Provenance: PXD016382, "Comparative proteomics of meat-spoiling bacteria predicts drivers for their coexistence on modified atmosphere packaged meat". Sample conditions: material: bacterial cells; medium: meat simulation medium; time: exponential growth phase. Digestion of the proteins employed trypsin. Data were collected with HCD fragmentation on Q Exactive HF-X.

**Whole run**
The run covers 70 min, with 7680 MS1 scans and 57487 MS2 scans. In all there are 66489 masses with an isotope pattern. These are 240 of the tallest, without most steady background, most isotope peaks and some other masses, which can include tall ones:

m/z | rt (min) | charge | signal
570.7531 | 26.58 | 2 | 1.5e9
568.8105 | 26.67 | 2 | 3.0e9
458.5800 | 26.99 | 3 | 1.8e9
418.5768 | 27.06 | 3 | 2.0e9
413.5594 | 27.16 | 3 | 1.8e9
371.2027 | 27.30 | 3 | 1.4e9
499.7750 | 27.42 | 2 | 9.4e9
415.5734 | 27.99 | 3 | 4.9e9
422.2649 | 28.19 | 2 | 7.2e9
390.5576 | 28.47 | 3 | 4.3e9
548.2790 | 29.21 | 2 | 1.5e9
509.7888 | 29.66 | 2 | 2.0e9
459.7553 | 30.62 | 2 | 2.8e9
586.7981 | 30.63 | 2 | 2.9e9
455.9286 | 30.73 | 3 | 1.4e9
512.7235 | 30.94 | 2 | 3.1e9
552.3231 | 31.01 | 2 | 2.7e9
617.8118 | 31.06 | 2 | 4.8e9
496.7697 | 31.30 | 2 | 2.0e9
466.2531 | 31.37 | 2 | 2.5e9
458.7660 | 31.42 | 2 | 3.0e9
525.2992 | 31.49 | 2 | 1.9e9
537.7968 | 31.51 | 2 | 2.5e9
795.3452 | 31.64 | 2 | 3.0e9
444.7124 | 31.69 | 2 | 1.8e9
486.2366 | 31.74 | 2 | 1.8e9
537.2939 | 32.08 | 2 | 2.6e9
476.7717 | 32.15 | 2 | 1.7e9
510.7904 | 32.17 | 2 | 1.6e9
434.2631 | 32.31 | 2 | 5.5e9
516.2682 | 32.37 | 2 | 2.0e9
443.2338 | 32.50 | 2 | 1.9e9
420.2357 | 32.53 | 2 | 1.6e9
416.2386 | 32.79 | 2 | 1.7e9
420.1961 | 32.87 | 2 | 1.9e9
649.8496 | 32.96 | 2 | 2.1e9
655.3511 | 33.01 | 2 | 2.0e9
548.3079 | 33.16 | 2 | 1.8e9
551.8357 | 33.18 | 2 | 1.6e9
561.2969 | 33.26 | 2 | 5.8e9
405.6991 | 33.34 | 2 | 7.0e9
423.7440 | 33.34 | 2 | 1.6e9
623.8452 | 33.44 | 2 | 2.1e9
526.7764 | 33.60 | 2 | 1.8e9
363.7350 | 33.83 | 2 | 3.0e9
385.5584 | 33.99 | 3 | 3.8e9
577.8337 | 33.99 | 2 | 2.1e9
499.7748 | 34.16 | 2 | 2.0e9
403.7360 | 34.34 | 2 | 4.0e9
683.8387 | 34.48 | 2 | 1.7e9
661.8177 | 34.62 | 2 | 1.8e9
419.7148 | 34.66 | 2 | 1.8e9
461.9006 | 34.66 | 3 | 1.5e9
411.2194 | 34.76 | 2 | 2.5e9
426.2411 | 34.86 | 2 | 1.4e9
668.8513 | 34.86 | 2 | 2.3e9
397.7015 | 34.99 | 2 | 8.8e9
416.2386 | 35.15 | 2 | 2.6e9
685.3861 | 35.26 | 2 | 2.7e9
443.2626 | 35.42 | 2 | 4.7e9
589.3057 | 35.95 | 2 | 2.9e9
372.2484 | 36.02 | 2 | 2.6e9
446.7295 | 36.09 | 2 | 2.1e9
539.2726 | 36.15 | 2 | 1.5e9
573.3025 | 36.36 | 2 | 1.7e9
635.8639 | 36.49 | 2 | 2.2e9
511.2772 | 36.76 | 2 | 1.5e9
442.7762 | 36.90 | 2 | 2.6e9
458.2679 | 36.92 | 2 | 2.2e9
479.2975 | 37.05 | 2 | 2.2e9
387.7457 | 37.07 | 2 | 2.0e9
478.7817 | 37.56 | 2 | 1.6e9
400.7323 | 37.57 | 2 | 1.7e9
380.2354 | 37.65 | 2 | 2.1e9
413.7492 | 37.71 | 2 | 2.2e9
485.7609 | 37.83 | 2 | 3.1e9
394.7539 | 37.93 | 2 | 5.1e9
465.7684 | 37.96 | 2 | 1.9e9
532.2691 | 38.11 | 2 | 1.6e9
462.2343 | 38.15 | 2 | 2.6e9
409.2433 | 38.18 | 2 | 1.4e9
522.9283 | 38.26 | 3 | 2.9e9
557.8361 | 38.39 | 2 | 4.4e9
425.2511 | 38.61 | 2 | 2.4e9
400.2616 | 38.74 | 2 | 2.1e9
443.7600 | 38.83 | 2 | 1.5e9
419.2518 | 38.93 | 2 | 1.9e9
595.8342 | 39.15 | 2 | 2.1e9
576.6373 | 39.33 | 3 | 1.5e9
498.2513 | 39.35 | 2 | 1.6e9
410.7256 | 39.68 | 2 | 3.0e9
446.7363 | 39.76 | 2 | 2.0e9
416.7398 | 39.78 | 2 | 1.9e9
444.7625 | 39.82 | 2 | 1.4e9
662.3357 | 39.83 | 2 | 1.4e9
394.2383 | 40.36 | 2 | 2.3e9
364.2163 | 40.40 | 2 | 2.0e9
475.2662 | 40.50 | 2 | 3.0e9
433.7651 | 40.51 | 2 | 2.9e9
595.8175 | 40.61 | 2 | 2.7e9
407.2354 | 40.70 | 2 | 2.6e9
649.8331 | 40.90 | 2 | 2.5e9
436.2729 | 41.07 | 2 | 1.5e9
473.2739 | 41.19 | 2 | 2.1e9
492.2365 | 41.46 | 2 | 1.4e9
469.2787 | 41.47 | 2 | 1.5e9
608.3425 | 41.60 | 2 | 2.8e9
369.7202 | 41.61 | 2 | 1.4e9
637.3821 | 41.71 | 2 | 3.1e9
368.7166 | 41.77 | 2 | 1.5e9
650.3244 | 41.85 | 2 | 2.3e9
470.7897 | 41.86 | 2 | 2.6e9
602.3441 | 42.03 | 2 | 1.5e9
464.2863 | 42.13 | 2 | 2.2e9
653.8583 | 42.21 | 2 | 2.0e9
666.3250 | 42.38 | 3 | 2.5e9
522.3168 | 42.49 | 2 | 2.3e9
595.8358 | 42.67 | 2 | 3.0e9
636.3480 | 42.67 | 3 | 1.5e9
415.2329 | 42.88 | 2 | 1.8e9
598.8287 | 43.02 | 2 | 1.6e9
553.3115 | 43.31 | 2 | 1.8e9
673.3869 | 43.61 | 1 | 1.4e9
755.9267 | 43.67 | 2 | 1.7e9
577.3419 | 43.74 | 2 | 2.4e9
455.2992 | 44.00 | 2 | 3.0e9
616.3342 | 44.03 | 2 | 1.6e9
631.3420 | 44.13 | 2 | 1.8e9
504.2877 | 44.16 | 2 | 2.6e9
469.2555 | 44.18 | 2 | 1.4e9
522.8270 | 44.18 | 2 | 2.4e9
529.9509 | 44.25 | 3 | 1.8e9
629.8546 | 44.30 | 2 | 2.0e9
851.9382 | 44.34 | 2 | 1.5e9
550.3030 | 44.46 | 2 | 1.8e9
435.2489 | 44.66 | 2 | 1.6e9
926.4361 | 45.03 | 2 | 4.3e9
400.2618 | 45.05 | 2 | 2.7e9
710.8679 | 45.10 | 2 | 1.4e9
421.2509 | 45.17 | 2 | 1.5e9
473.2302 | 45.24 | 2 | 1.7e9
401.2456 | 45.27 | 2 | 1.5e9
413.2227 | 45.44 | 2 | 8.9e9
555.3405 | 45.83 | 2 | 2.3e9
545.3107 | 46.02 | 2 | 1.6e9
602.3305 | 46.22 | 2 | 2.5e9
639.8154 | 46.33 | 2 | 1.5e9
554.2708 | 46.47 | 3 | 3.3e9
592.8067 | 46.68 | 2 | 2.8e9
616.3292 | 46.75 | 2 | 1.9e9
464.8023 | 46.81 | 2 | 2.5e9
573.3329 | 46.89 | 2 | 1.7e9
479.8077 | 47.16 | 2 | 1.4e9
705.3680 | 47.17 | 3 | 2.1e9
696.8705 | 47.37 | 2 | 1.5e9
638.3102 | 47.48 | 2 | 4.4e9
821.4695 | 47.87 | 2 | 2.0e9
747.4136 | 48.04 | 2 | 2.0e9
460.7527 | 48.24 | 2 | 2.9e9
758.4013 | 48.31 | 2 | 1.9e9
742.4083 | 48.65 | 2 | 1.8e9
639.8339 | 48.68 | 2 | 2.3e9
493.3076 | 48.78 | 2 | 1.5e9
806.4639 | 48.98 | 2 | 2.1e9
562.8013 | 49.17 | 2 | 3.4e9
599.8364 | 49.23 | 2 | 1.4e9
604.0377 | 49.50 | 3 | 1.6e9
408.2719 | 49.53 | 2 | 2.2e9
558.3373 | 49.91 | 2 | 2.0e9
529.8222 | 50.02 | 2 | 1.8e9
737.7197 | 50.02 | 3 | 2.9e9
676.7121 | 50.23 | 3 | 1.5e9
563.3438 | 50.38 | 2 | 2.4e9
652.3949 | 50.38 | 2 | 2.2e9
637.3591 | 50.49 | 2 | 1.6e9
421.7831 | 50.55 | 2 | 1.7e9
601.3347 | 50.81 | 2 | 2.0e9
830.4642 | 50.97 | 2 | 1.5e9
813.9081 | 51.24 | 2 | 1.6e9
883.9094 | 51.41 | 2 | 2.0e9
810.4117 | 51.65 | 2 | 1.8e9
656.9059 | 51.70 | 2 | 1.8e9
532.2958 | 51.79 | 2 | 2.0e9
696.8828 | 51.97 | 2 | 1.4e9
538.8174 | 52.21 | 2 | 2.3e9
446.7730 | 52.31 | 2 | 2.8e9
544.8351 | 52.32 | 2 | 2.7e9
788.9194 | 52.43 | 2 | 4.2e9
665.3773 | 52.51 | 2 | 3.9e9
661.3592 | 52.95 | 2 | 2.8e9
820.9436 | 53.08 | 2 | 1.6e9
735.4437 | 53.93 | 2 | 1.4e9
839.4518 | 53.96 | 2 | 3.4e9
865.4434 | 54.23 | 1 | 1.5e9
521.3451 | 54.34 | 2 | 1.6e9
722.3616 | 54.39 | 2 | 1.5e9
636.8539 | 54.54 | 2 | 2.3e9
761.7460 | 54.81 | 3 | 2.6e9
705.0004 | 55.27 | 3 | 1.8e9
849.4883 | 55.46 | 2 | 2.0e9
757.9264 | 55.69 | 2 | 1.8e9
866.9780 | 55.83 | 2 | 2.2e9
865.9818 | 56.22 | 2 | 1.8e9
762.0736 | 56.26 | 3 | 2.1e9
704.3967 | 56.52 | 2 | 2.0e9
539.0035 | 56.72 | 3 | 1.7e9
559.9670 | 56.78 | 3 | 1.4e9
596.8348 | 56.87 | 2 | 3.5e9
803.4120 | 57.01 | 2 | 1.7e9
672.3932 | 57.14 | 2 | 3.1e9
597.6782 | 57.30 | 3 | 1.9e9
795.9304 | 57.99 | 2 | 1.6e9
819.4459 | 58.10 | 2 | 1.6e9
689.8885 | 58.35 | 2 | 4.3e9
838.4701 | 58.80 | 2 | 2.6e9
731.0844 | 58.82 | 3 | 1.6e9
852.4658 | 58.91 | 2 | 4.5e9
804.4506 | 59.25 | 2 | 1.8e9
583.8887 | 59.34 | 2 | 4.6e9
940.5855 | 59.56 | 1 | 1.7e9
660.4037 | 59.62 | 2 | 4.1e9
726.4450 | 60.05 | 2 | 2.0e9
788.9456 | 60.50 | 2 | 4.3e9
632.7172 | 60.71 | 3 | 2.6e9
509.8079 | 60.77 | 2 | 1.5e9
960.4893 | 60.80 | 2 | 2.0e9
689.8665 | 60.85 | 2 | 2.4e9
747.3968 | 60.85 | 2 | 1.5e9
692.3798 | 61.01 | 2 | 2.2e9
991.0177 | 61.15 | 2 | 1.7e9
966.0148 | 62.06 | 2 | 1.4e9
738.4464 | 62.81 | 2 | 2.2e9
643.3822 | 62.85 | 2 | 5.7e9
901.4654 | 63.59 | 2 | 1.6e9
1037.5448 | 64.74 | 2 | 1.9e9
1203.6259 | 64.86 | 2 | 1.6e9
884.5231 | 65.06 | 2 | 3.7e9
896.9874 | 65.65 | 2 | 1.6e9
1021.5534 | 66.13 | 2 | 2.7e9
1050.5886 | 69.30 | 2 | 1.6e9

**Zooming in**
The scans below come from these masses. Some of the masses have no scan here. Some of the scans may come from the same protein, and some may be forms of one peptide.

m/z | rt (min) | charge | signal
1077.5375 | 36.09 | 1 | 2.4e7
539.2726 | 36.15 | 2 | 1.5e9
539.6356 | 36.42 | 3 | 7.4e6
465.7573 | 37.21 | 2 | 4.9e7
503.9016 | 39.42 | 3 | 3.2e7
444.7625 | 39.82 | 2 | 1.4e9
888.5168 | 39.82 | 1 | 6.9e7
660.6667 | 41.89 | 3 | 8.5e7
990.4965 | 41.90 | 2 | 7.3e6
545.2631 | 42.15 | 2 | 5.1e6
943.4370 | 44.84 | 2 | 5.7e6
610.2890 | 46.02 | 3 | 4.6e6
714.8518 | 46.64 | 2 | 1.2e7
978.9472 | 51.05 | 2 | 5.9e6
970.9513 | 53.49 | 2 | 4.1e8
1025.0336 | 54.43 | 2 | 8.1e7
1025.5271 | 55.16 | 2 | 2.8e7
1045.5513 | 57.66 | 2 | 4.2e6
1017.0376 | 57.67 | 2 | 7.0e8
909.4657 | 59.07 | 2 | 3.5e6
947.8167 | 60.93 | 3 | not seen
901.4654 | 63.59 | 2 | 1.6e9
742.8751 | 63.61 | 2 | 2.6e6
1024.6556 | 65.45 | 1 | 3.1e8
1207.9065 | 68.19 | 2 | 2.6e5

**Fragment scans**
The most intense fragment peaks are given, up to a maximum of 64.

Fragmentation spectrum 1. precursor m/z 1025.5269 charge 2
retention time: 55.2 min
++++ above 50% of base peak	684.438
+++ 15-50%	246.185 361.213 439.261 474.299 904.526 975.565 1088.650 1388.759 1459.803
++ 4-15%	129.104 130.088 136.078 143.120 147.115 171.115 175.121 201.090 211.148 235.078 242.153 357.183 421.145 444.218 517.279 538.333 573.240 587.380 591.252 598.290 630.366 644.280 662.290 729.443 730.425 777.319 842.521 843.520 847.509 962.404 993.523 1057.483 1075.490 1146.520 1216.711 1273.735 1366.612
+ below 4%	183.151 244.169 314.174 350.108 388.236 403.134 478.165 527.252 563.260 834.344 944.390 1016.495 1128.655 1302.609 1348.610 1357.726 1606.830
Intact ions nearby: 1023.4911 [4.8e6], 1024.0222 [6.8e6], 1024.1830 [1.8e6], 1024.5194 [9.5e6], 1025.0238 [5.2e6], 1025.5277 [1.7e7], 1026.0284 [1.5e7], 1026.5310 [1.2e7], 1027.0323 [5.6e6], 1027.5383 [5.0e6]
Interpreted peaks:
* 147.115 = y1
* 246.185 = y2
* 361.213 = y3
* 474.299 = y4
* 587.380 = y5
* 684.438 = y6
* 847.509 = y7
* 904.526 = y8
* 975.565 = y9
* 1088.650 = y10
* 1216.711 = y11
* 1273.735 = y12
* 1388.759 = y13
* 1459.803 = y14
* 1606.830 = y15
* 171.115 = b2
* 242.153 = b3
* 357.183 = b4
* 444.218 = b5
* 591.252 = b6
* 662.290 = b7
* 777.319 = b8
* 834.344 = b9
* 962.404 = b10
* 1075.490 = b11
* 1146.520 = b12
* 1366.612 = b14
* 129.104 = y1-H2O
* 130.088 = y1-NH3
* 527.252 = b6-CH4SO
* 573.240 = b6-H2O
* 598.290 = b7-CH4SO
* 644.280 = b7-H2O
* 944.390 = b10-H2O
* 1057.483 = b11-H2O
* 1302.609 = b14-CH4SO
* 1348.610 = b14-H2O
* 143.120 = a2
* 563.260 = a6
* 993.523 = precursor-CH4SO 2+
* 183.151 = internal PL-CO
* 211.148 = internal PL
* 235.078 = internal SM(ox)
* 350.108 = internal DSM(ox)
* 421.145 = internal ADSM(ox)
* 439.261 = internal PLID
* 538.333 = internal PLIDV
* 136.078 = imm(Y)
Best candidate: GLADSM(ox)AN(deam)GQLAGYPLIDVK
P(correct): 99%
Source protein: Elongation factor G (fusA, A0A1D2JVD7)

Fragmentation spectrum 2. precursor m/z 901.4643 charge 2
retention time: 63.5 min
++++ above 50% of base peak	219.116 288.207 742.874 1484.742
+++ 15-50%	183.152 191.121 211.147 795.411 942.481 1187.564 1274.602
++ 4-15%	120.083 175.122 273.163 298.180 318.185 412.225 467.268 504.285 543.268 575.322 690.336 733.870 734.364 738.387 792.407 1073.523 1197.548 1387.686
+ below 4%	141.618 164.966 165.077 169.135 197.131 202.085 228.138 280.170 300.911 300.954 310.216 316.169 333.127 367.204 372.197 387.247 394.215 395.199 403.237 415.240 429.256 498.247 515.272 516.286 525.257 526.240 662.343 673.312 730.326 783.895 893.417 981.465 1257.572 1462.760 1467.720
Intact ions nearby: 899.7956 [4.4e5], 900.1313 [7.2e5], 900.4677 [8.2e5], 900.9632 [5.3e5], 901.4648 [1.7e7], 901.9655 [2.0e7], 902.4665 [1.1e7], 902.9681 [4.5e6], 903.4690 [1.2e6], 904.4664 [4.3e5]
Interpreted peaks:
* 175.122 = y1
* 288.207 = y2
* 403.237 = y3
* 504.285 = y4
* 575.322 = y5
* 738.387 = y6
* 795.411 = y7
* 942.481 = y8
* 1073.523 = y9
* 1187.564 = y10
* 1274.602 = y11
* 1387.686 = y12
* 1484.742 = y13
* 742.874 = y13 2+
* 792.407 = y14 2+
* 219.116 = b2
* 318.185 = b3
* 415.240 = b4
* 1257.572 = y11-NH3
* 1467.720 = y13-NH3
* 733.870 = y13-H2O 2+
* 734.364 = y13-NH3 2+
* 783.895 = y14-NH3 2+
* 191.121 = a2
* 387.247 = a4
* 169.135 = internal VP-CO
* 183.152 = internal PL-CO
* 197.131 = internal VP
* 202.085 = internal SN
* 211.147 = internal PL
* 280.170 = internal PLS-H2O
* 298.180 = internal PLS
* 310.216 = internal VPL
* 333.127 = internal SNM
* 412.225 = internal PLSN
* 543.268 = internal PLSNM
* 690.336 = internal PLSNMF
* 120.083 = imm(F)
Best candidate: AFVPLSNMFGYATDLR
P(correct): 99%
Source protein: Elongation factor G (fusA, A0A1D2JVD7)

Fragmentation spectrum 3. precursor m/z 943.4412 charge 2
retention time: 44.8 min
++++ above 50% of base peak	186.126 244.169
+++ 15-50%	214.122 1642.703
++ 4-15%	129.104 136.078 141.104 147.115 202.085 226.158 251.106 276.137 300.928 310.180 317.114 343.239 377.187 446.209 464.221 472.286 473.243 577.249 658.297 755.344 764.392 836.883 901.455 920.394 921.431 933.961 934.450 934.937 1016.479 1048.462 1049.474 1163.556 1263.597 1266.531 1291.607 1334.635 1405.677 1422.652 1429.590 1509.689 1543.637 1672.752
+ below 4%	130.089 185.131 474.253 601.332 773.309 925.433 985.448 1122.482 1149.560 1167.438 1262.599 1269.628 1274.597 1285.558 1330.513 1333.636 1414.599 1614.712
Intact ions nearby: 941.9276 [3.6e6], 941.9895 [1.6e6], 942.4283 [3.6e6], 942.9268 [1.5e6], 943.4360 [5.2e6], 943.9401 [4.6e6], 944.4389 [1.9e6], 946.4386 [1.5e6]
Interpreted peaks:
* 147.115 = y1
* 244.169 = y2
* 343.239 = y3
* 472.286 = y4
* 601.332 = y5
* 764.392 = y6
* 901.455 = y7
* 1016.479 = y8
* 1163.556 = y9
* 1291.607 = y10
* 1422.652 = y11
* 1509.689 = y12
* 755.344 = y12 2+
* 1672.752 = y13
* 836.883 = y13 2+
* 214.122 = b2
* 377.187 = b3
* 464.221 = b4
* 1122.482 = b9
* 1285.558 = b10
* 1414.599 = b11
* 1543.637 = b12
* 1642.703 = b13
* 129.104 = y1-H2O
* 130.089 = y1-NH3
* 226.158 = y2-H2O
* 1274.597 = y10-NH3
* 446.209 = b4-H2O
* 577.249 = b5-H2O
* 186.126 = a2
* 1614.712 = a13
* 251.106 = internal YS
* 276.137 = internal QF
* 136.078 = imm(Y)
Best candidate: (cam)-GVYSMQFDHYEEVPK
P(correct): 70%
Source protein: Elongation factor G (fusA, A0A1D2JVD7), if the peptide is right

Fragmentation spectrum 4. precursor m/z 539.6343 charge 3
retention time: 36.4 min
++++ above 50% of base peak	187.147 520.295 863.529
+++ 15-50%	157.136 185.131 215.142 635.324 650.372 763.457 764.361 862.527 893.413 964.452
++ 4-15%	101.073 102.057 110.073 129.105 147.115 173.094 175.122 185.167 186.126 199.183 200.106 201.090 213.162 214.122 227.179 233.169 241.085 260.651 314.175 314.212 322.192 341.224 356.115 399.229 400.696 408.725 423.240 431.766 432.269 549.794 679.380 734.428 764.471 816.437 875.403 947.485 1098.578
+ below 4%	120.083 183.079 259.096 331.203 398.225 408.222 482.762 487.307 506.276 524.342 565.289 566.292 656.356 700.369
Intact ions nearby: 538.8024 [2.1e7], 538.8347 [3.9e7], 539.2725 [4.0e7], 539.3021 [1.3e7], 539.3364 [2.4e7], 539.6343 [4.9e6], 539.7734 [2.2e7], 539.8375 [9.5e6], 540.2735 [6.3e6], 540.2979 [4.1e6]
Interpreted peaks:
* 175.122 = y1
* 322.192 = y2
* 423.240 = y3
* 520.295 = y4
* 260.651 = y4 2+
* 635.324 = y5
* 764.361 = y6
* 893.413 = y7
* 964.452 = y8
* 200.106 = b2
* 875.403 = y7-H2O
* 183.079 = b2-NH3
* 101.073 = a1
* 314.175 = internal LAE
* 102.057 = imm(E)
* 120.083 = imm(F)
Best candidate: QALVKLAEEDPTFR
P(correct): 99%
Source protein: Elongation factor G (fusA, A0A1D2JVD7)

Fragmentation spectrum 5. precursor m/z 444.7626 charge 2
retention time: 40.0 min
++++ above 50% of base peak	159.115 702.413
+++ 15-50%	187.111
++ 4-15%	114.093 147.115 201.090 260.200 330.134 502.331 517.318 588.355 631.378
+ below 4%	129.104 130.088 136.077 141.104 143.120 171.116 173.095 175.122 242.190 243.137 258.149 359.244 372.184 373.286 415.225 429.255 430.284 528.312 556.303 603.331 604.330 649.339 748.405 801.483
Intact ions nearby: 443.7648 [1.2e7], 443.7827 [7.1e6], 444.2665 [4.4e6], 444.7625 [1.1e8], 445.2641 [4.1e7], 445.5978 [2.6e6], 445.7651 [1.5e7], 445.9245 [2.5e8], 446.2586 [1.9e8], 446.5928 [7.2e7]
Interpreted peaks:
* 147.115 = y1
* 260.200 = y2
* 373.286 = y3
* 502.331 = y4
* 631.378 = y5
* 702.413 = y6
* 801.483 = y7
* 187.111 = b2
* 258.149 = b3
* 129.104 = y1-H2O
* 130.088 = y1-NH3
* 242.190 = y2-H2O
* 159.115 = a2
* 143.120 = internal VA-CO
* 171.116 = internal VA
* 173.095 = internal AE-CO
* 201.090 = internal AE
* 243.137 = internal EI
* 330.134 = internal AEE
* 372.184 = internal EEI
Best candidate: SVAEEIIK
P(correct): 99%
Source protein: Elongation factor G (fusA, A0A1D2JVD7)

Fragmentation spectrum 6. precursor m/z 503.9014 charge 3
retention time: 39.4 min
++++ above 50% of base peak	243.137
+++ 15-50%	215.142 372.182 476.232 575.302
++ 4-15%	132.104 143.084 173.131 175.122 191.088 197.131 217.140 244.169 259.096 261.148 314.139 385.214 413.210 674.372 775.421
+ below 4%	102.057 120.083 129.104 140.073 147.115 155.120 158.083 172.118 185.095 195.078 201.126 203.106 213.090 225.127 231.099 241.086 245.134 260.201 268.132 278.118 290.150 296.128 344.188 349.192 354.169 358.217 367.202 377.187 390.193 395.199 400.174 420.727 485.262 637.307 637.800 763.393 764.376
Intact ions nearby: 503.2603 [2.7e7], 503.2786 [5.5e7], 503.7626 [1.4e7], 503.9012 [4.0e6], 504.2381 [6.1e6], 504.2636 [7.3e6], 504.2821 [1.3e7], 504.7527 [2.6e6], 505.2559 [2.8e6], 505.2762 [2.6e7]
Interpreted peaks:
* 147.115 = y1
* 244.169 = y2
* 172.118 = y3 2+
* 764.376 = y6
* 637.307 = y10-H2O 2+
* 637.800 = y10-NH3 2+
* 191.088 = a2
* 120.083 = imm(F)
Best candidate: SMQFDHYEEVPK
P(correct): 30%
Source protein: Elongation factor G (fusA, A0A1D2JVD7), if the peptide is right

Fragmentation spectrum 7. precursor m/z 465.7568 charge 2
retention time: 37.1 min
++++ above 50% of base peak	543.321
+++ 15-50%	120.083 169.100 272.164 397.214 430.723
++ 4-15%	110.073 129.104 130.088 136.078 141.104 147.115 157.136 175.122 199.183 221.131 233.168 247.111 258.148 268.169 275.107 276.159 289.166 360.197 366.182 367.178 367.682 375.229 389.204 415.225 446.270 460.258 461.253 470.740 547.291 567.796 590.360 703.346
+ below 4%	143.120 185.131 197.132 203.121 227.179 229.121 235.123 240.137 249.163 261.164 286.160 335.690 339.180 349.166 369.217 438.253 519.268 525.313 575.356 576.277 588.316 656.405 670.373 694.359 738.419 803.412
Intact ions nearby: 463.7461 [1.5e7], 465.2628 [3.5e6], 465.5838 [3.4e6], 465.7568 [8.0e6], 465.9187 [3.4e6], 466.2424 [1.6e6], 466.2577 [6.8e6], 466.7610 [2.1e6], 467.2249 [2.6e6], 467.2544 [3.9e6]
Interpreted peaks:
* 147.115 = y1
* 276.159 = y2
* 375.229 = y3
* 446.270 = y4
* 543.321 = y5
* 272.164 = y5 2+
* 656.405 = y6
* 275.107 = b2
* 129.104 = y1-H2O
* 130.088 = y1-NH3
* 258.148 = y2-H2O
* 525.313 = y5-H2O
* 247.111 = a2
* 360.197 = a3
* 141.104 = internal PA-CO
* 169.100 = internal PA
* 229.121 = internal VE
* 268.169 = internal PAV
* 397.214 = internal PAVE
* 136.078 = imm(Y)
Best candidate: (pyro)-EYIPAVEK
P(correct): 75%
Source protein: Elongation factor G (fusA, A0A1D2JVD7), if the peptide is right

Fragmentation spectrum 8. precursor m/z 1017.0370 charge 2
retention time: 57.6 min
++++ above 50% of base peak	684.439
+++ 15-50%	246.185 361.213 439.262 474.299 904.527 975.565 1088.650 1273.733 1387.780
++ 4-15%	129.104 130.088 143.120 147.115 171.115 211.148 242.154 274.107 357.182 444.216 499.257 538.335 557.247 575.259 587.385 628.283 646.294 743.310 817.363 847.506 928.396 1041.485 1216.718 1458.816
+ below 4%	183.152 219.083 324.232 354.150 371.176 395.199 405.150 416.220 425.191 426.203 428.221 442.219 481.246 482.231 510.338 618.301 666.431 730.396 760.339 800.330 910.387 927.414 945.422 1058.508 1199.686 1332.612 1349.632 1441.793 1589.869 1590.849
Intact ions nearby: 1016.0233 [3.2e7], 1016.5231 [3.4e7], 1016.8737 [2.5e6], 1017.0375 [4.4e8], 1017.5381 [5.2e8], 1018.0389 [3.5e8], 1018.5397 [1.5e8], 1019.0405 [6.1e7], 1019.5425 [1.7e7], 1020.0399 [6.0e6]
Compared with scan 1, the neutral mass is about 16.98 Da lighter. The peaks in common include that scan's y5, y6, y7, y8, y9, y10, y11 and y12. Shifted by that mass: scan 1's b8 to 760.339, b9 to 817.363, b10 to 945.422, b11 to 1058.508, b14 to 1349.632.
Interpreted peaks:
* 147.115 = y1
* 246.185 = y2
* 361.213 = y3
* 474.299 = y4
* 587.385 = y5
* 684.439 = y6
* 847.506 = y7
* 904.527 = y8
* 975.565 = y9
* 1088.650 = y10
* 1216.718 = y11
* 1273.733 = y12
* 1387.780 = y13
* 1458.816 = y14
* 1589.869 = y15
* 171.115 = b2
* 242.154 = b3
* 357.182 = b4
* 444.216 = b5
* 575.259 = b6
* 646.294 = b7
* 760.339 = b8
* 817.363 = b9
* 945.422 = b10
* 1058.508 = b11
* 1349.632 = b14
* 129.104 = y1-H2O
* 130.088 = y1-NH3
* 666.431 = y6-H2O
* 1199.686 = y11-NH3
* 1441.793 = y14-NH3
* 426.203 = b5-H2O
* 557.247 = b6-H2O
* 628.283 = b7-H2O
* 743.310 = b8-NH3
* 800.330 = b9-NH3
* 927.414 = b10-H2O
* 928.396 = b10-NH3
* 1041.485 = b11-NH3
* 1332.612 = b14-NH3
* 143.120 = a2
* 416.220 = a5
* 618.301 = a7
* 183.152 = internal PL-CO
* 211.148 = internal PL
* 219.083 = internal SM
* 274.107 = internal ADS
* 324.232 = internal PLI
* 405.150 = internal ADSM
* 439.262 = internal PLID
* 538.335 = internal PLIDV
Best candidate: GLADSMANGQLAGYPLIDVK
P(correct): 99%
Source protein: Elongation factor G (fusA, A0A1D2JVD7)

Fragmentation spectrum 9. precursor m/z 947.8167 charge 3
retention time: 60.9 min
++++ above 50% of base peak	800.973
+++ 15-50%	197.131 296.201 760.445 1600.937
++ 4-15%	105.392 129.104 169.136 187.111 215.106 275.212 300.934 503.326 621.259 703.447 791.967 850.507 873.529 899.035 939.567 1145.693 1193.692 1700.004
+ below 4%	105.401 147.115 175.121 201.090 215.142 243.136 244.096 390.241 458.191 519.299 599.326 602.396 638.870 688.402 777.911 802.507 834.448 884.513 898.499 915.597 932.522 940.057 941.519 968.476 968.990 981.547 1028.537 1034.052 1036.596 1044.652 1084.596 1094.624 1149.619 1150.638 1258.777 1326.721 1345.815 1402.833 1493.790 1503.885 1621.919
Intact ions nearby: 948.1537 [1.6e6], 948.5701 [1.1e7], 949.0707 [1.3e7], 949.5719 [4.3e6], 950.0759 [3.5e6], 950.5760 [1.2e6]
Interpreted peaks:
* 175.121 = y1
* 777.911 = y14 2+
* 834.448 = y15 2+
* 941.519 = y17 2+
* 1034.052 = y19 2+
* 1084.596 = y20 2+
* 201.090 = b2
* 932.522 = y17-H2O 2+
Best candidate: AETDQETGQTIISGMGELHLDIIVDR
P(correct): 60%
Source protein: Elongation factor G (fusA, A0A1D2JVD7), if the peptide is right
Likely also present: VPVPTGSLTELVTVLDKK, charge 2, m/z 948.57; its peaks: y1 147.115, b2 197.131, y2 275.212, b3 296.201, y3 390.241, y4 503.326, y5 602.396, y6 703.447, y8 915.597, b11 1094.624, y10 1145.693, b12 1193.692, y11 1258.777, y12 1345.815, y13 1402.833, y14 1503.885, y15 1600.937, b16 1621.919, y16 1700.004

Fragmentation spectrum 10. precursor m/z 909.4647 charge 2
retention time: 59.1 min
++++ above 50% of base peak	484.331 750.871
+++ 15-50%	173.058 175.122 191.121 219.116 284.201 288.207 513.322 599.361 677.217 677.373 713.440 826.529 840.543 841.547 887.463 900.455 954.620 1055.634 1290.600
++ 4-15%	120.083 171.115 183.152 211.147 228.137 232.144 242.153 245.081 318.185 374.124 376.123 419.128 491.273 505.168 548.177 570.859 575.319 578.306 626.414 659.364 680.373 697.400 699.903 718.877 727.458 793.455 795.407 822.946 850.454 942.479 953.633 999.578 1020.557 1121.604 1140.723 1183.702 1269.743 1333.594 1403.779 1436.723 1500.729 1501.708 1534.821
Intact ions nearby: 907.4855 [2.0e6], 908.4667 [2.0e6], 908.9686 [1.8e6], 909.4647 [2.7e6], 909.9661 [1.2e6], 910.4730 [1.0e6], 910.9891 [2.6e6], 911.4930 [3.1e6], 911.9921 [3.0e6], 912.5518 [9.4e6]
Compared with scan 2, this peptide measures about 16.00 Da heavier. Shared peaks include that scan's b2, b3, y1, y2, y5, y7 and y8. Moved by the same mass, divided by the ion's charge: that scan's y11 to 1290.600, y13 to 1500.729, y13 2+ to 750.871.
Interpreted peaks:
* 175.122 = y1
* 288.207 = y2
* 575.319 = y5
* 795.407 = y7
* 942.479 = y8
* 1290.600 = y11
* 1500.729 = y13
* 750.871 = y13 2+
* 219.116 = b2
* 318.185 = b3
* 191.121 = a2
* 900.455 = precursor-H2O 2+
* 120.083 = imm(F)
Best candidate: AFVPLSNM(ox)FGYATDLR
P(correct): 99%
Source protein: Elongation factor G (fusA, A0A1D2JVD7)

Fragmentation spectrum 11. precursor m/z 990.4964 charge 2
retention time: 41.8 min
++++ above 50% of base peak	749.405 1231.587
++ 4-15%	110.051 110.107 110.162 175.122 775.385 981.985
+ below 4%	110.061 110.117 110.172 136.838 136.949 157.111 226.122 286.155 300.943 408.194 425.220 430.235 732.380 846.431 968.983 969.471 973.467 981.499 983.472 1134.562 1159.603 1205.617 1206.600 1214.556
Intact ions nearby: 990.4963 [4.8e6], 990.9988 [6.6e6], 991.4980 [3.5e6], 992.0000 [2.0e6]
Interpreted peaks:
* 175.122 = y1
* 425.220 = y3
* 749.405 = y6
* 1134.562 = y10
* 1205.617 = y11
* 286.155 = b2
* 775.385 = b6
* 1231.587 = b11
* 157.111 = y1-H2O
* 408.194 = y3-NH3
* 732.380 = y6-NH3
* 1214.556 = b11-NH3
* 981.499 = precursor-H2O 2+
* 981.985 = precursor-NH3 2+
* 226.122 = internal PQ
Best candidate: REFNVEANVGDPQVSYR
P(correct): 90%
Source protein: Elongation factor G (fusA, A0A1D2JVD7)

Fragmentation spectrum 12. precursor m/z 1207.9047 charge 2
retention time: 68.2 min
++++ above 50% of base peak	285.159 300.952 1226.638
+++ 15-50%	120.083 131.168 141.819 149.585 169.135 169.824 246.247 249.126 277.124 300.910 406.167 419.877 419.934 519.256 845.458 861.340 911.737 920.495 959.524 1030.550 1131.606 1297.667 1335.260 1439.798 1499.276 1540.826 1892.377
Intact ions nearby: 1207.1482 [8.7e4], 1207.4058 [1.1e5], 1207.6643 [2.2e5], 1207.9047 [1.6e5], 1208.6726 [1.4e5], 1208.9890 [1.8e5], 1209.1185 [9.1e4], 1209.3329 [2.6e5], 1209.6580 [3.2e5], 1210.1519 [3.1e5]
Interpreted peaks: -
Best candidate: no reliable match

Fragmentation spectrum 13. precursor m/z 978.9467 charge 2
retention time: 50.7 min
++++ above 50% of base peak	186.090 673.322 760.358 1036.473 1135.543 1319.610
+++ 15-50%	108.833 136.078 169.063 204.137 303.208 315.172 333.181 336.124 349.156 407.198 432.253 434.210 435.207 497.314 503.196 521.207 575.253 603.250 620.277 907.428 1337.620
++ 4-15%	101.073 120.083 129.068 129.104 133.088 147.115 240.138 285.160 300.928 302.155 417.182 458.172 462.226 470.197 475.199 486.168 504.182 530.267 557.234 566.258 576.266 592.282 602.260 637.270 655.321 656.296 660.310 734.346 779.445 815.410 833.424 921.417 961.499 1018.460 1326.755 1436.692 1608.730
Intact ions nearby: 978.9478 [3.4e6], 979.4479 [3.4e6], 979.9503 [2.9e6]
Interpreted peaks:
* 147.115 = y1
* 204.137 = y2
* 333.181 = y3
* 462.226 = y4
* 576.266 = y5
* 673.322 = y6
* 760.358 = y7
* 907.428 = y8
* 1036.473 = y9
* 1135.543 = y10
* 1337.620 = y11
* 1436.692 = y12
* 1608.730 = y14
* 186.090 = b2
* 349.156 = b3
* 521.207 = b5
* 620.277 = b6
* 921.417 = b8
* 129.104 = y1-H2O
* 315.172 = y3-H2O
* 656.296 = y6-NH3
* 1018.460 = y9-H2O
* 1319.610 = y11-H2O
* 660.310 = y11-H2O 2+
* 169.063 = b2-NH3
* 503.196 = b5-H2O
* 504.182 = b5-NH3
* 602.260 = b6-H2O
* 603.250 = b6-NH3
* 592.282 = a6
* 302.155 = internal VW(ox)
* 336.124 = internal YGD
* 417.182 = internal DVW(ox)
* 470.197 = internal PNEE
* 530.267 = internal VW(ox)VE
* 101.073 = imm(Q)
* 120.083 = imm(F)
* 136.078 = imm(Y)
Best candidate: GQYGDVW(ox)VEFSPNEEGK
P(correct): 90%
Source protein: Elongation factor G (fusA, A0A1D2JVD7)

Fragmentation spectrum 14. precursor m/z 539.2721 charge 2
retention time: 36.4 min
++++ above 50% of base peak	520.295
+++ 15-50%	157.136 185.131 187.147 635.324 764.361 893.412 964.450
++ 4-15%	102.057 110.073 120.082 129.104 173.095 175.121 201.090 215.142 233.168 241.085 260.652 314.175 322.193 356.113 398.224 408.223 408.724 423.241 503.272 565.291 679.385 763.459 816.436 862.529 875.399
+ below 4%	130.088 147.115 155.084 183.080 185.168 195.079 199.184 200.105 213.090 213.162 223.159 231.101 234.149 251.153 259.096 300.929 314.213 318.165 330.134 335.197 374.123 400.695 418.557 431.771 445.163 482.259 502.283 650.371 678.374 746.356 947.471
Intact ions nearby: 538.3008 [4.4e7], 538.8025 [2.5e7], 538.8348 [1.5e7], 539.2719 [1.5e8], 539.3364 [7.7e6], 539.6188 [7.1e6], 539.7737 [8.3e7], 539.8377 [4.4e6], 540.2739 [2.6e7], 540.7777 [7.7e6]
Relative to scan 4, the neutral mass is about 539.35 Da lighter. The peaks in common include that scan's y2, y3, y4, y4 2+, y5, y6, y7 and y8.
Interpreted peaks:
* 175.121 = y1
* 322.193 = y2
* 423.241 = y3
* 520.295 = y4
* 260.652 = y4 2+
* 635.324 = y5
* 318.165 = y5 2+
* 764.361 = y6
* 893.412 = y7
* 964.450 = y8
* 185.131 = b2
* 314.175 = b3
* 502.283 = y4-H2O
* 503.272 = y4-NH3
* 746.356 = y6-H2O
* 875.399 = y7-H2O
* 157.136 = a2
* 173.095 = internal AE-CO
* 183.080 = internal AE-H2O
* 201.090 = internal AE
* 213.090 = internal DP
* 231.101 = internal EE-CO
* 241.085 = internal EE-H2O
* 259.096 = internal EE
* 330.134 = internal AEE
* 356.113 = internal EED-H2O
* 374.123 = internal EED
* 445.163 = internal AEED
* 102.057 = imm(E)
* 120.082 = imm(F)
Best candidate: LAEEDPTFR
P(correct): 99%
Source protein: Elongation factor G (fusA, A0A1D2JVD7)

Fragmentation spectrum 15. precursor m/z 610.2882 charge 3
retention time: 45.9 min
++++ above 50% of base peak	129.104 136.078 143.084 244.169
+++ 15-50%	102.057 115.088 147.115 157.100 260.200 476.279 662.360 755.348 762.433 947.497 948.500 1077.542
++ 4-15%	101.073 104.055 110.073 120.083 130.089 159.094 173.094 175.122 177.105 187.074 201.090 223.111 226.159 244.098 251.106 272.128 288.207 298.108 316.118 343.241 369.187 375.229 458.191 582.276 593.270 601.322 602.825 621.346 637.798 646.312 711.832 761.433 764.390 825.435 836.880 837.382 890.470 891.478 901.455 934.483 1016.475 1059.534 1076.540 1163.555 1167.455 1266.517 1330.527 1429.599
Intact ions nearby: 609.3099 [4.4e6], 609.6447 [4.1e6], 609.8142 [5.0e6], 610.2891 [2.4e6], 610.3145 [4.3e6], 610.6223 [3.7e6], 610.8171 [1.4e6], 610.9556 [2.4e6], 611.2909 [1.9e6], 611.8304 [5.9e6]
Interpreted peaks:
* 147.115 = y1
* 244.169 = y2
* 343.241 = y3
* 601.322 = y5
* 764.390 = y6
* 901.455 = y7
* 1016.475 = y8
* 1163.555 = y9
* 582.276 = y9 2+
* 646.312 = y10 2+
* 711.832 = y11 2+
* 755.348 = y12 2+
* 836.880 = y13 2+
* 157.100 = b2
* 130.089 = y1-NH3
* 226.159 = y2-H2O
* 637.798 = y10-NH3 2+
* 129.104 = a2
* 223.111 = internal YS-CO
* 251.106 = internal YS
* 101.073 = imm(Q)
* 102.057 = imm(E)
* 104.055 = imm(M)
* 110.073 = imm(H)
* 120.083 = imm(F)
* 136.078 = imm(Y)
* 837.382 = y13 2+ iso1
Best candidate: GVYSMQFDHYEEVPK
P(correct): 99%
Source protein: Elongation factor G (fusA, A0A1D2JVD7)
Likely also present: AAEGEVWTDLK, charge 2, m/z 609.81; its peaks: b2 143.084, y2 260.200, b3 272.128, y3 375.229, y4 476.279, y5 662.360, y6 761.433, y7 890.470, y8 947.497, y9 1076.540

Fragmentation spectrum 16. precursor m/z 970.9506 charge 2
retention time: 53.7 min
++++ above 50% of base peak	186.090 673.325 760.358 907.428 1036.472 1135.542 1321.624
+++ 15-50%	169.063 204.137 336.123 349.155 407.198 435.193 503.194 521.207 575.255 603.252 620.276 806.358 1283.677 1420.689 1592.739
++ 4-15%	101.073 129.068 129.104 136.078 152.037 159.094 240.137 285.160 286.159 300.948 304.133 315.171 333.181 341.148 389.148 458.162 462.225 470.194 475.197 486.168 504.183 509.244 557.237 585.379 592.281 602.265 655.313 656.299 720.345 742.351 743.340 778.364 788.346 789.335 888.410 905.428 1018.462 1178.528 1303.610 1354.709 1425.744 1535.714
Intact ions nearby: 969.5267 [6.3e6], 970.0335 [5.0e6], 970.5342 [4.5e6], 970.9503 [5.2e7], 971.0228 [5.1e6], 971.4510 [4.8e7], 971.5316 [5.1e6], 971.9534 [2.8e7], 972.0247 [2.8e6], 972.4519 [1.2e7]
Against scan 13, this peptide measures about 15.99 Da lighter. Shared peaks include that scan's y2, y3, y4, y6, y7, y8, y9 and y10. Moved by the same mass: scan 13's b8 to 905.428, y11 to 1321.624, y12 to 1420.689, y14 to 1592.739.
Interpreted peaks:
* 204.137 = y2
* 333.181 = y3
* 462.225 = y4
* 673.325 = y6
* 760.358 = y7
* 907.428 = y8
* 1036.472 = y9
* 1135.542 = y10
* 1321.624 = y11
* 1420.689 = y12
* 1535.714 = y13
* 1592.739 = y14
* 186.090 = b2
* 349.155 = b3
* 521.207 = b5
* 620.276 = b6
* 806.358 = b7
* 905.428 = b8
* 129.104 = y1-H2O
* 315.171 = y3-H2O
* 655.313 = y6-H2O
* 656.299 = y6-NH3
* 742.351 = y7-H2O
* 1018.462 = y9-H2O
* 1303.610 = y11-H2O
* 169.063 = b2-NH3
* 389.148 = b4-NH3
* 503.194 = b5-H2O
* 504.183 = b5-NH3
* 602.265 = b6-H2O
* 603.252 = b6-NH3
* 788.346 = b7-H2O
* 789.335 = b7-NH3
* 592.281 = a6
* 778.364 = a7
* 286.159 = internal VW
* 336.123 = internal YGD
* 341.148 = internal PNE
* 435.193 = internal YGDV
* 470.194 = internal PNEE
* 101.073 = imm(Q)
* 136.078 = imm(Y)
* 159.094 = imm(W)
Best candidate: GQYGDVWVEFSPNEEGK
P(correct): 99%
Source protein: Elongation factor G (fusA, A0A1D2JVD7)

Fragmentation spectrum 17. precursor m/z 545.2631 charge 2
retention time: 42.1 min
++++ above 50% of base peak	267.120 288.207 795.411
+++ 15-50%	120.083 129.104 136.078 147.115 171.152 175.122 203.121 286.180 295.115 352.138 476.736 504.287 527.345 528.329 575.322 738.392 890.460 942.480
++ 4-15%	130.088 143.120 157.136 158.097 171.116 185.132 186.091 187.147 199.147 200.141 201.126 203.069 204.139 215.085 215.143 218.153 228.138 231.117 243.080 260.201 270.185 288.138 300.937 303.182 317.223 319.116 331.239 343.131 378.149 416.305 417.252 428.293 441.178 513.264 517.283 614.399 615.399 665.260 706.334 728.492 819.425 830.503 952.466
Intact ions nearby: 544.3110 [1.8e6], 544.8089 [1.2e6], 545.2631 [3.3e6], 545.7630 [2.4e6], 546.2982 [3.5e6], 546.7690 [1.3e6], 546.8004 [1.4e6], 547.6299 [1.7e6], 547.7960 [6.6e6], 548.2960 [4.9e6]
Compared with scan 10, the neutral mass is about 728.40 Da lighter. Shared peaks include that scan's y1, y2, y5, y7 and y8.
Interpreted peaks:
* 175.122 = y1
* 288.207 = y2
* 504.287 = y4
* 575.322 = y5
* 738.392 = y6
* 795.411 = y7
* 942.480 = y8
* 295.115 = b2
* 352.138 = b3
* 158.097 = y1-NH3
* 231.117 = b2-CH4SO
* 288.138 = b3-CH4SO
* 267.120 = a2
* 513.264 = precursor-CH4SO 2+
* 120.083 = imm(F)
* 136.078 = imm(Y)
Best candidate: M(ox)FGYATDLR
P(correct): 99%
Source protein: Elongation factor G (fusA, A0A1D2JVD7)

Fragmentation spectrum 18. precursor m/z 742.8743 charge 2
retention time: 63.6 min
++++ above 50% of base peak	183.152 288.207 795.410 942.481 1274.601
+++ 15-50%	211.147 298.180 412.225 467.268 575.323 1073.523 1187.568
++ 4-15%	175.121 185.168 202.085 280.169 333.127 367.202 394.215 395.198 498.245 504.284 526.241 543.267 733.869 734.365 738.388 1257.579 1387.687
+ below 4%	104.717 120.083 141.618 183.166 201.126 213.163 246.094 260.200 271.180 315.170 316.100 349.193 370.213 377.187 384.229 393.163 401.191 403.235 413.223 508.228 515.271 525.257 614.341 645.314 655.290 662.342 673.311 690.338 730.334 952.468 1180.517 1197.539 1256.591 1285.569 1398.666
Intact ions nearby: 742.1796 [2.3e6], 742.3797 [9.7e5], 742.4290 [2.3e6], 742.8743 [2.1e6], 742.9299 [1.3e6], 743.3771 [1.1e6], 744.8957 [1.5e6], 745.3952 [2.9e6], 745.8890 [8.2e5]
Compared with scan 2, this peptide measures about 317.18 Da lighter. The two peak together, so the shorter may have broken off the longer in the ion source. Recurring here: scan 2's y5, y6, y7, y8, y9, y10, y11 and y12.
Interpreted peaks:
* 175.121 = y1
* 288.207 = y2
* 403.235 = y3
* 504.284 = y4
* 575.323 = y5
* 738.388 = y6
* 795.410 = y7
* 942.481 = y8
* 1073.523 = y9
* 1187.568 = y10
* 1274.601 = y11
* 1387.687 = y12
* 211.147 = b2
* 298.180 = b3
* 412.225 = b4
* 543.267 = b5
* 690.338 = b6
* 1197.539 = b11
* 271.180 = y2-NH3
* 1256.591 = y11-H2O
* 1257.579 = y11-NH3
* 280.169 = b3-H2O
* 394.215 = b4-H2O
* 395.198 = b4-NH3
* 525.257 = b5-H2O
* 526.241 = b5-NH3
* 673.311 = b6-NH3
* 730.334 = b7-NH3
* 1180.517 = b11-NH3
* 183.152 = a2
* 384.229 = a4
* 515.271 = a5
* 662.342 = a6
* 733.869 = precursor-H2O 2+
* 734.365 = precursor-NH3 2+
* 201.126 = internal LS
* 202.085 = internal SN
* 246.094 = internal NM
* 315.170 = internal LSN
* 333.127 = internal SNM
* 393.163 = internal NMF
* 120.083 = imm(F)
Best candidate: PLSNMFGYATDLR
P(correct): 99%
Source protein: Elongation factor G (fusA, A0A1D2JVD7)

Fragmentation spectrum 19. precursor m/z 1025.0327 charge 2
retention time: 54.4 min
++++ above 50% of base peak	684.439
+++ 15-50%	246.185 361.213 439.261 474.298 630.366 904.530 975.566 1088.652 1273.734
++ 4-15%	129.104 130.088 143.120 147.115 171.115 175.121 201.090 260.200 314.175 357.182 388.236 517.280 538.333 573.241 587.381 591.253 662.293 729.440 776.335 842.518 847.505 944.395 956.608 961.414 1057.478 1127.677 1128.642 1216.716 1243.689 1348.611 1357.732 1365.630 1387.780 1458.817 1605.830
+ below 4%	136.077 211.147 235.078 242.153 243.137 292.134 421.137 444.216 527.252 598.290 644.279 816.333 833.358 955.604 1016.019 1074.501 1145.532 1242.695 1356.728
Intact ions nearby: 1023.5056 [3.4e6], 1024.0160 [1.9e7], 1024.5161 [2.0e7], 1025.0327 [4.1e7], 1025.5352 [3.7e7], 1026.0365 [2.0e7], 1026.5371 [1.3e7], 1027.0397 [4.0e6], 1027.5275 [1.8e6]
Relative to scan 1, this peptide measures about 0.99 Da lighter. The peaks in common include that scan's y5, y6, y7, y8, y9, y10, y11 and y12. Moved by the same mass: scan 1's b8 to 776.335, b9 to 833.358, b10 to 961.414, b11 to 1074.501, b12 to 1145.532.
Interpreted peaks:
* 147.115 = y1
* 246.185 = y2
* 361.213 = y3
* 474.298 = y4
* 587.381 = y5
* 684.439 = y6
* 847.505 = y7
* 904.530 = y8
* 975.566 = y9
* 1088.652 = y10
* 1216.716 = y11
* 1273.734 = y12
* 1387.780 = y13
* 1458.817 = y14
* 171.115 = b2
* 242.153 = b3
* 357.182 = b4
* 444.216 = b5
* 591.253 = b6
* 662.293 = b7
* 776.335 = b8
* 833.358 = b9
* 961.414 = b10
* 1074.501 = b11
* 1145.532 = b12
* 1365.630 = b14
* 129.104 = y1-H2O
* 130.088 = y1-NH3
* 527.252 = b6-CH4SO
* 573.241 = b6-H2O
* 598.290 = b7-CH4SO
* 644.279 = b7-H2O
* 816.333 = b9-NH3
* 944.395 = b10-NH3
* 1057.478 = b11-NH3
* 1348.611 = b14-NH3
* 143.120 = a2
* 211.147 = internal PL
* 235.078 = internal SM(ox)
* 292.134 = internal AGY
* 439.261 = internal PLID
* 538.333 = internal PLIDV
* 136.077 = imm(Y)
Best candidate: GLADSM(ox)ANGQLAGYPLIDVK
P(correct): 99%
Source protein: Elongation factor G (fusA, A0A1D2JVD7)
Likely also present: AEIETM(ox)NDGDILVLENVR, charge 2, m/z 1024.01; its peaks: y1 175.121, b2 201.090, b3 314.175, y3 388.236, y4 517.280, y5 630.366, y6 729.440, y7 842.518, y8 955.604, y12 1356.728

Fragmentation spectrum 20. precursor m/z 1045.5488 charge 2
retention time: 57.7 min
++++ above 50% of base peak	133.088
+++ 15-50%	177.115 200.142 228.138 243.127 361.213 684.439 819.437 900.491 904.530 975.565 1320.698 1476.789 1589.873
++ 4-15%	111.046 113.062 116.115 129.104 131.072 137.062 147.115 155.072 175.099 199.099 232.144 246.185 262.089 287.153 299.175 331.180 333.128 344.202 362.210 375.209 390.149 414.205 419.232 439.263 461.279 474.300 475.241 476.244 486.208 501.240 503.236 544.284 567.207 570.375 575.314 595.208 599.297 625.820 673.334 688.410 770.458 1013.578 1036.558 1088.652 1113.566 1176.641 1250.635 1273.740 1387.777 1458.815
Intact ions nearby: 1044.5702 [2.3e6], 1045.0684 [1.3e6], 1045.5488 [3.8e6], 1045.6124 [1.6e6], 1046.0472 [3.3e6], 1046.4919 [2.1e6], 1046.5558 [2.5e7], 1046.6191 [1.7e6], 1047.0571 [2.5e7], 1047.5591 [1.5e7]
Against scan 8, this peptide measures about 57.02 Da heavier. Shared peaks include scan 8's y6, y8, y9, y10, y12, y13, y14 and y15. Shifted by that mass: that scan's b2 to 228.138, b3 to 299.175, b4 to 414.205, b5 to 501.240.
Interpreted peaks:
* 147.115 = y1
* 246.185 = y2
* 361.213 = y3
* 474.300 = y4
* 684.439 = y6
* 904.530 = y8
* 975.565 = y9
* 1088.652 = y10
* 1273.740 = y12
* 1387.777 = y13
* 1458.815 = y14
* 1589.873 = y15
* 228.138 = b2
* 299.175 = b3
* 414.205 = b4
* 501.240 = b5
* 129.104 = y1-H2O
* 200.142 = a2
* 439.263 = internal PLID
Best candidate: (cam)-GLADSMANGQLAGYPLIDVK
P(correct): 70%
Source protein: Elongation factor G (fusA, A0A1D2JVD7), if the peptide is right

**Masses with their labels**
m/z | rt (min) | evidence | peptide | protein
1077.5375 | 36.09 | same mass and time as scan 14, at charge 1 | LAEEDPTFR | fusA
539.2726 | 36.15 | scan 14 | LAEEDPTFR | fusA
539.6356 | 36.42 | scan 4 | QALVKLAEEDPTFR | fusA
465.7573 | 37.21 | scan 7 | (pyro)-EYIPAVEK (uncertain) | fusA, if the peptide is right
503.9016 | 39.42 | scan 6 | SMQFDHYEEVPK (only a guess) | fusA, if the peptide is right
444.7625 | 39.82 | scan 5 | SVAEEIIK | fusA
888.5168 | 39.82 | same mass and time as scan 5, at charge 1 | SVAEEIIK | fusA
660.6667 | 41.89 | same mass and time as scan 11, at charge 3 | REFNVEANVGDPQVSYR | fusA
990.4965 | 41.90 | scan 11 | REFNVEANVGDPQVSYR | fusA
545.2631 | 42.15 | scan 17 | M(ox)FGYATDLR | fusA
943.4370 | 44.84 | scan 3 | (cam)-GVYSMQFDHYEEVPK (uncertain) | fusA, if the peptide is right
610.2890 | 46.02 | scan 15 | GVYSMQFDHYEEVPK | fusA
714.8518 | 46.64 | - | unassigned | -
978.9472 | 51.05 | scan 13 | GQYGDVW(ox)VEFSPNEEGK | fusA
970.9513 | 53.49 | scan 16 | GQYGDVWVEFSPNEEGK | fusA
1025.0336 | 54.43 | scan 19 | GLADSM(ox)ANGQLAGYPLIDVK | fusA
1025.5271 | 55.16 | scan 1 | GLADSM(ox)AN(deam)GQLAGYPLIDVK | fusA
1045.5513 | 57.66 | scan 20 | (cam)-GLADSMANGQLAGYPLIDVK (uncertain) | fusA, if the peptide is right
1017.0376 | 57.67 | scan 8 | GLADSMANGQLAGYPLIDVK | fusA
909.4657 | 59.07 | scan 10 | AFVPLSNM(ox)FGYATDLR | fusA
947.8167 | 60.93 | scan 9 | AETDQETGQTIISGMGELHLDIIVDR (uncertain) | fusA, if the peptide is right
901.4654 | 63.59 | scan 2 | AFVPLSNMFGYATDLR | fusA
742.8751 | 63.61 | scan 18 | PLSNMFGYATDLR | fusA
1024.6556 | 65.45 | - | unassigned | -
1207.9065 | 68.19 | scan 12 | unassigned | -

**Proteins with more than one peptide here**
- Scans 1, 2, 4, 5, 8, 10, 11, 13, 14, 15, 16, 17, 18 and 19: 10 peptides of Elongation factor G (fusA, A0A1D2JVD7). These scans cover residues 423-436, 465-481, 502-518, 542-561, 642-657 and 664-686 of its 691 residues. Scans 3, 6, 7, 9 and 20 may belong here too.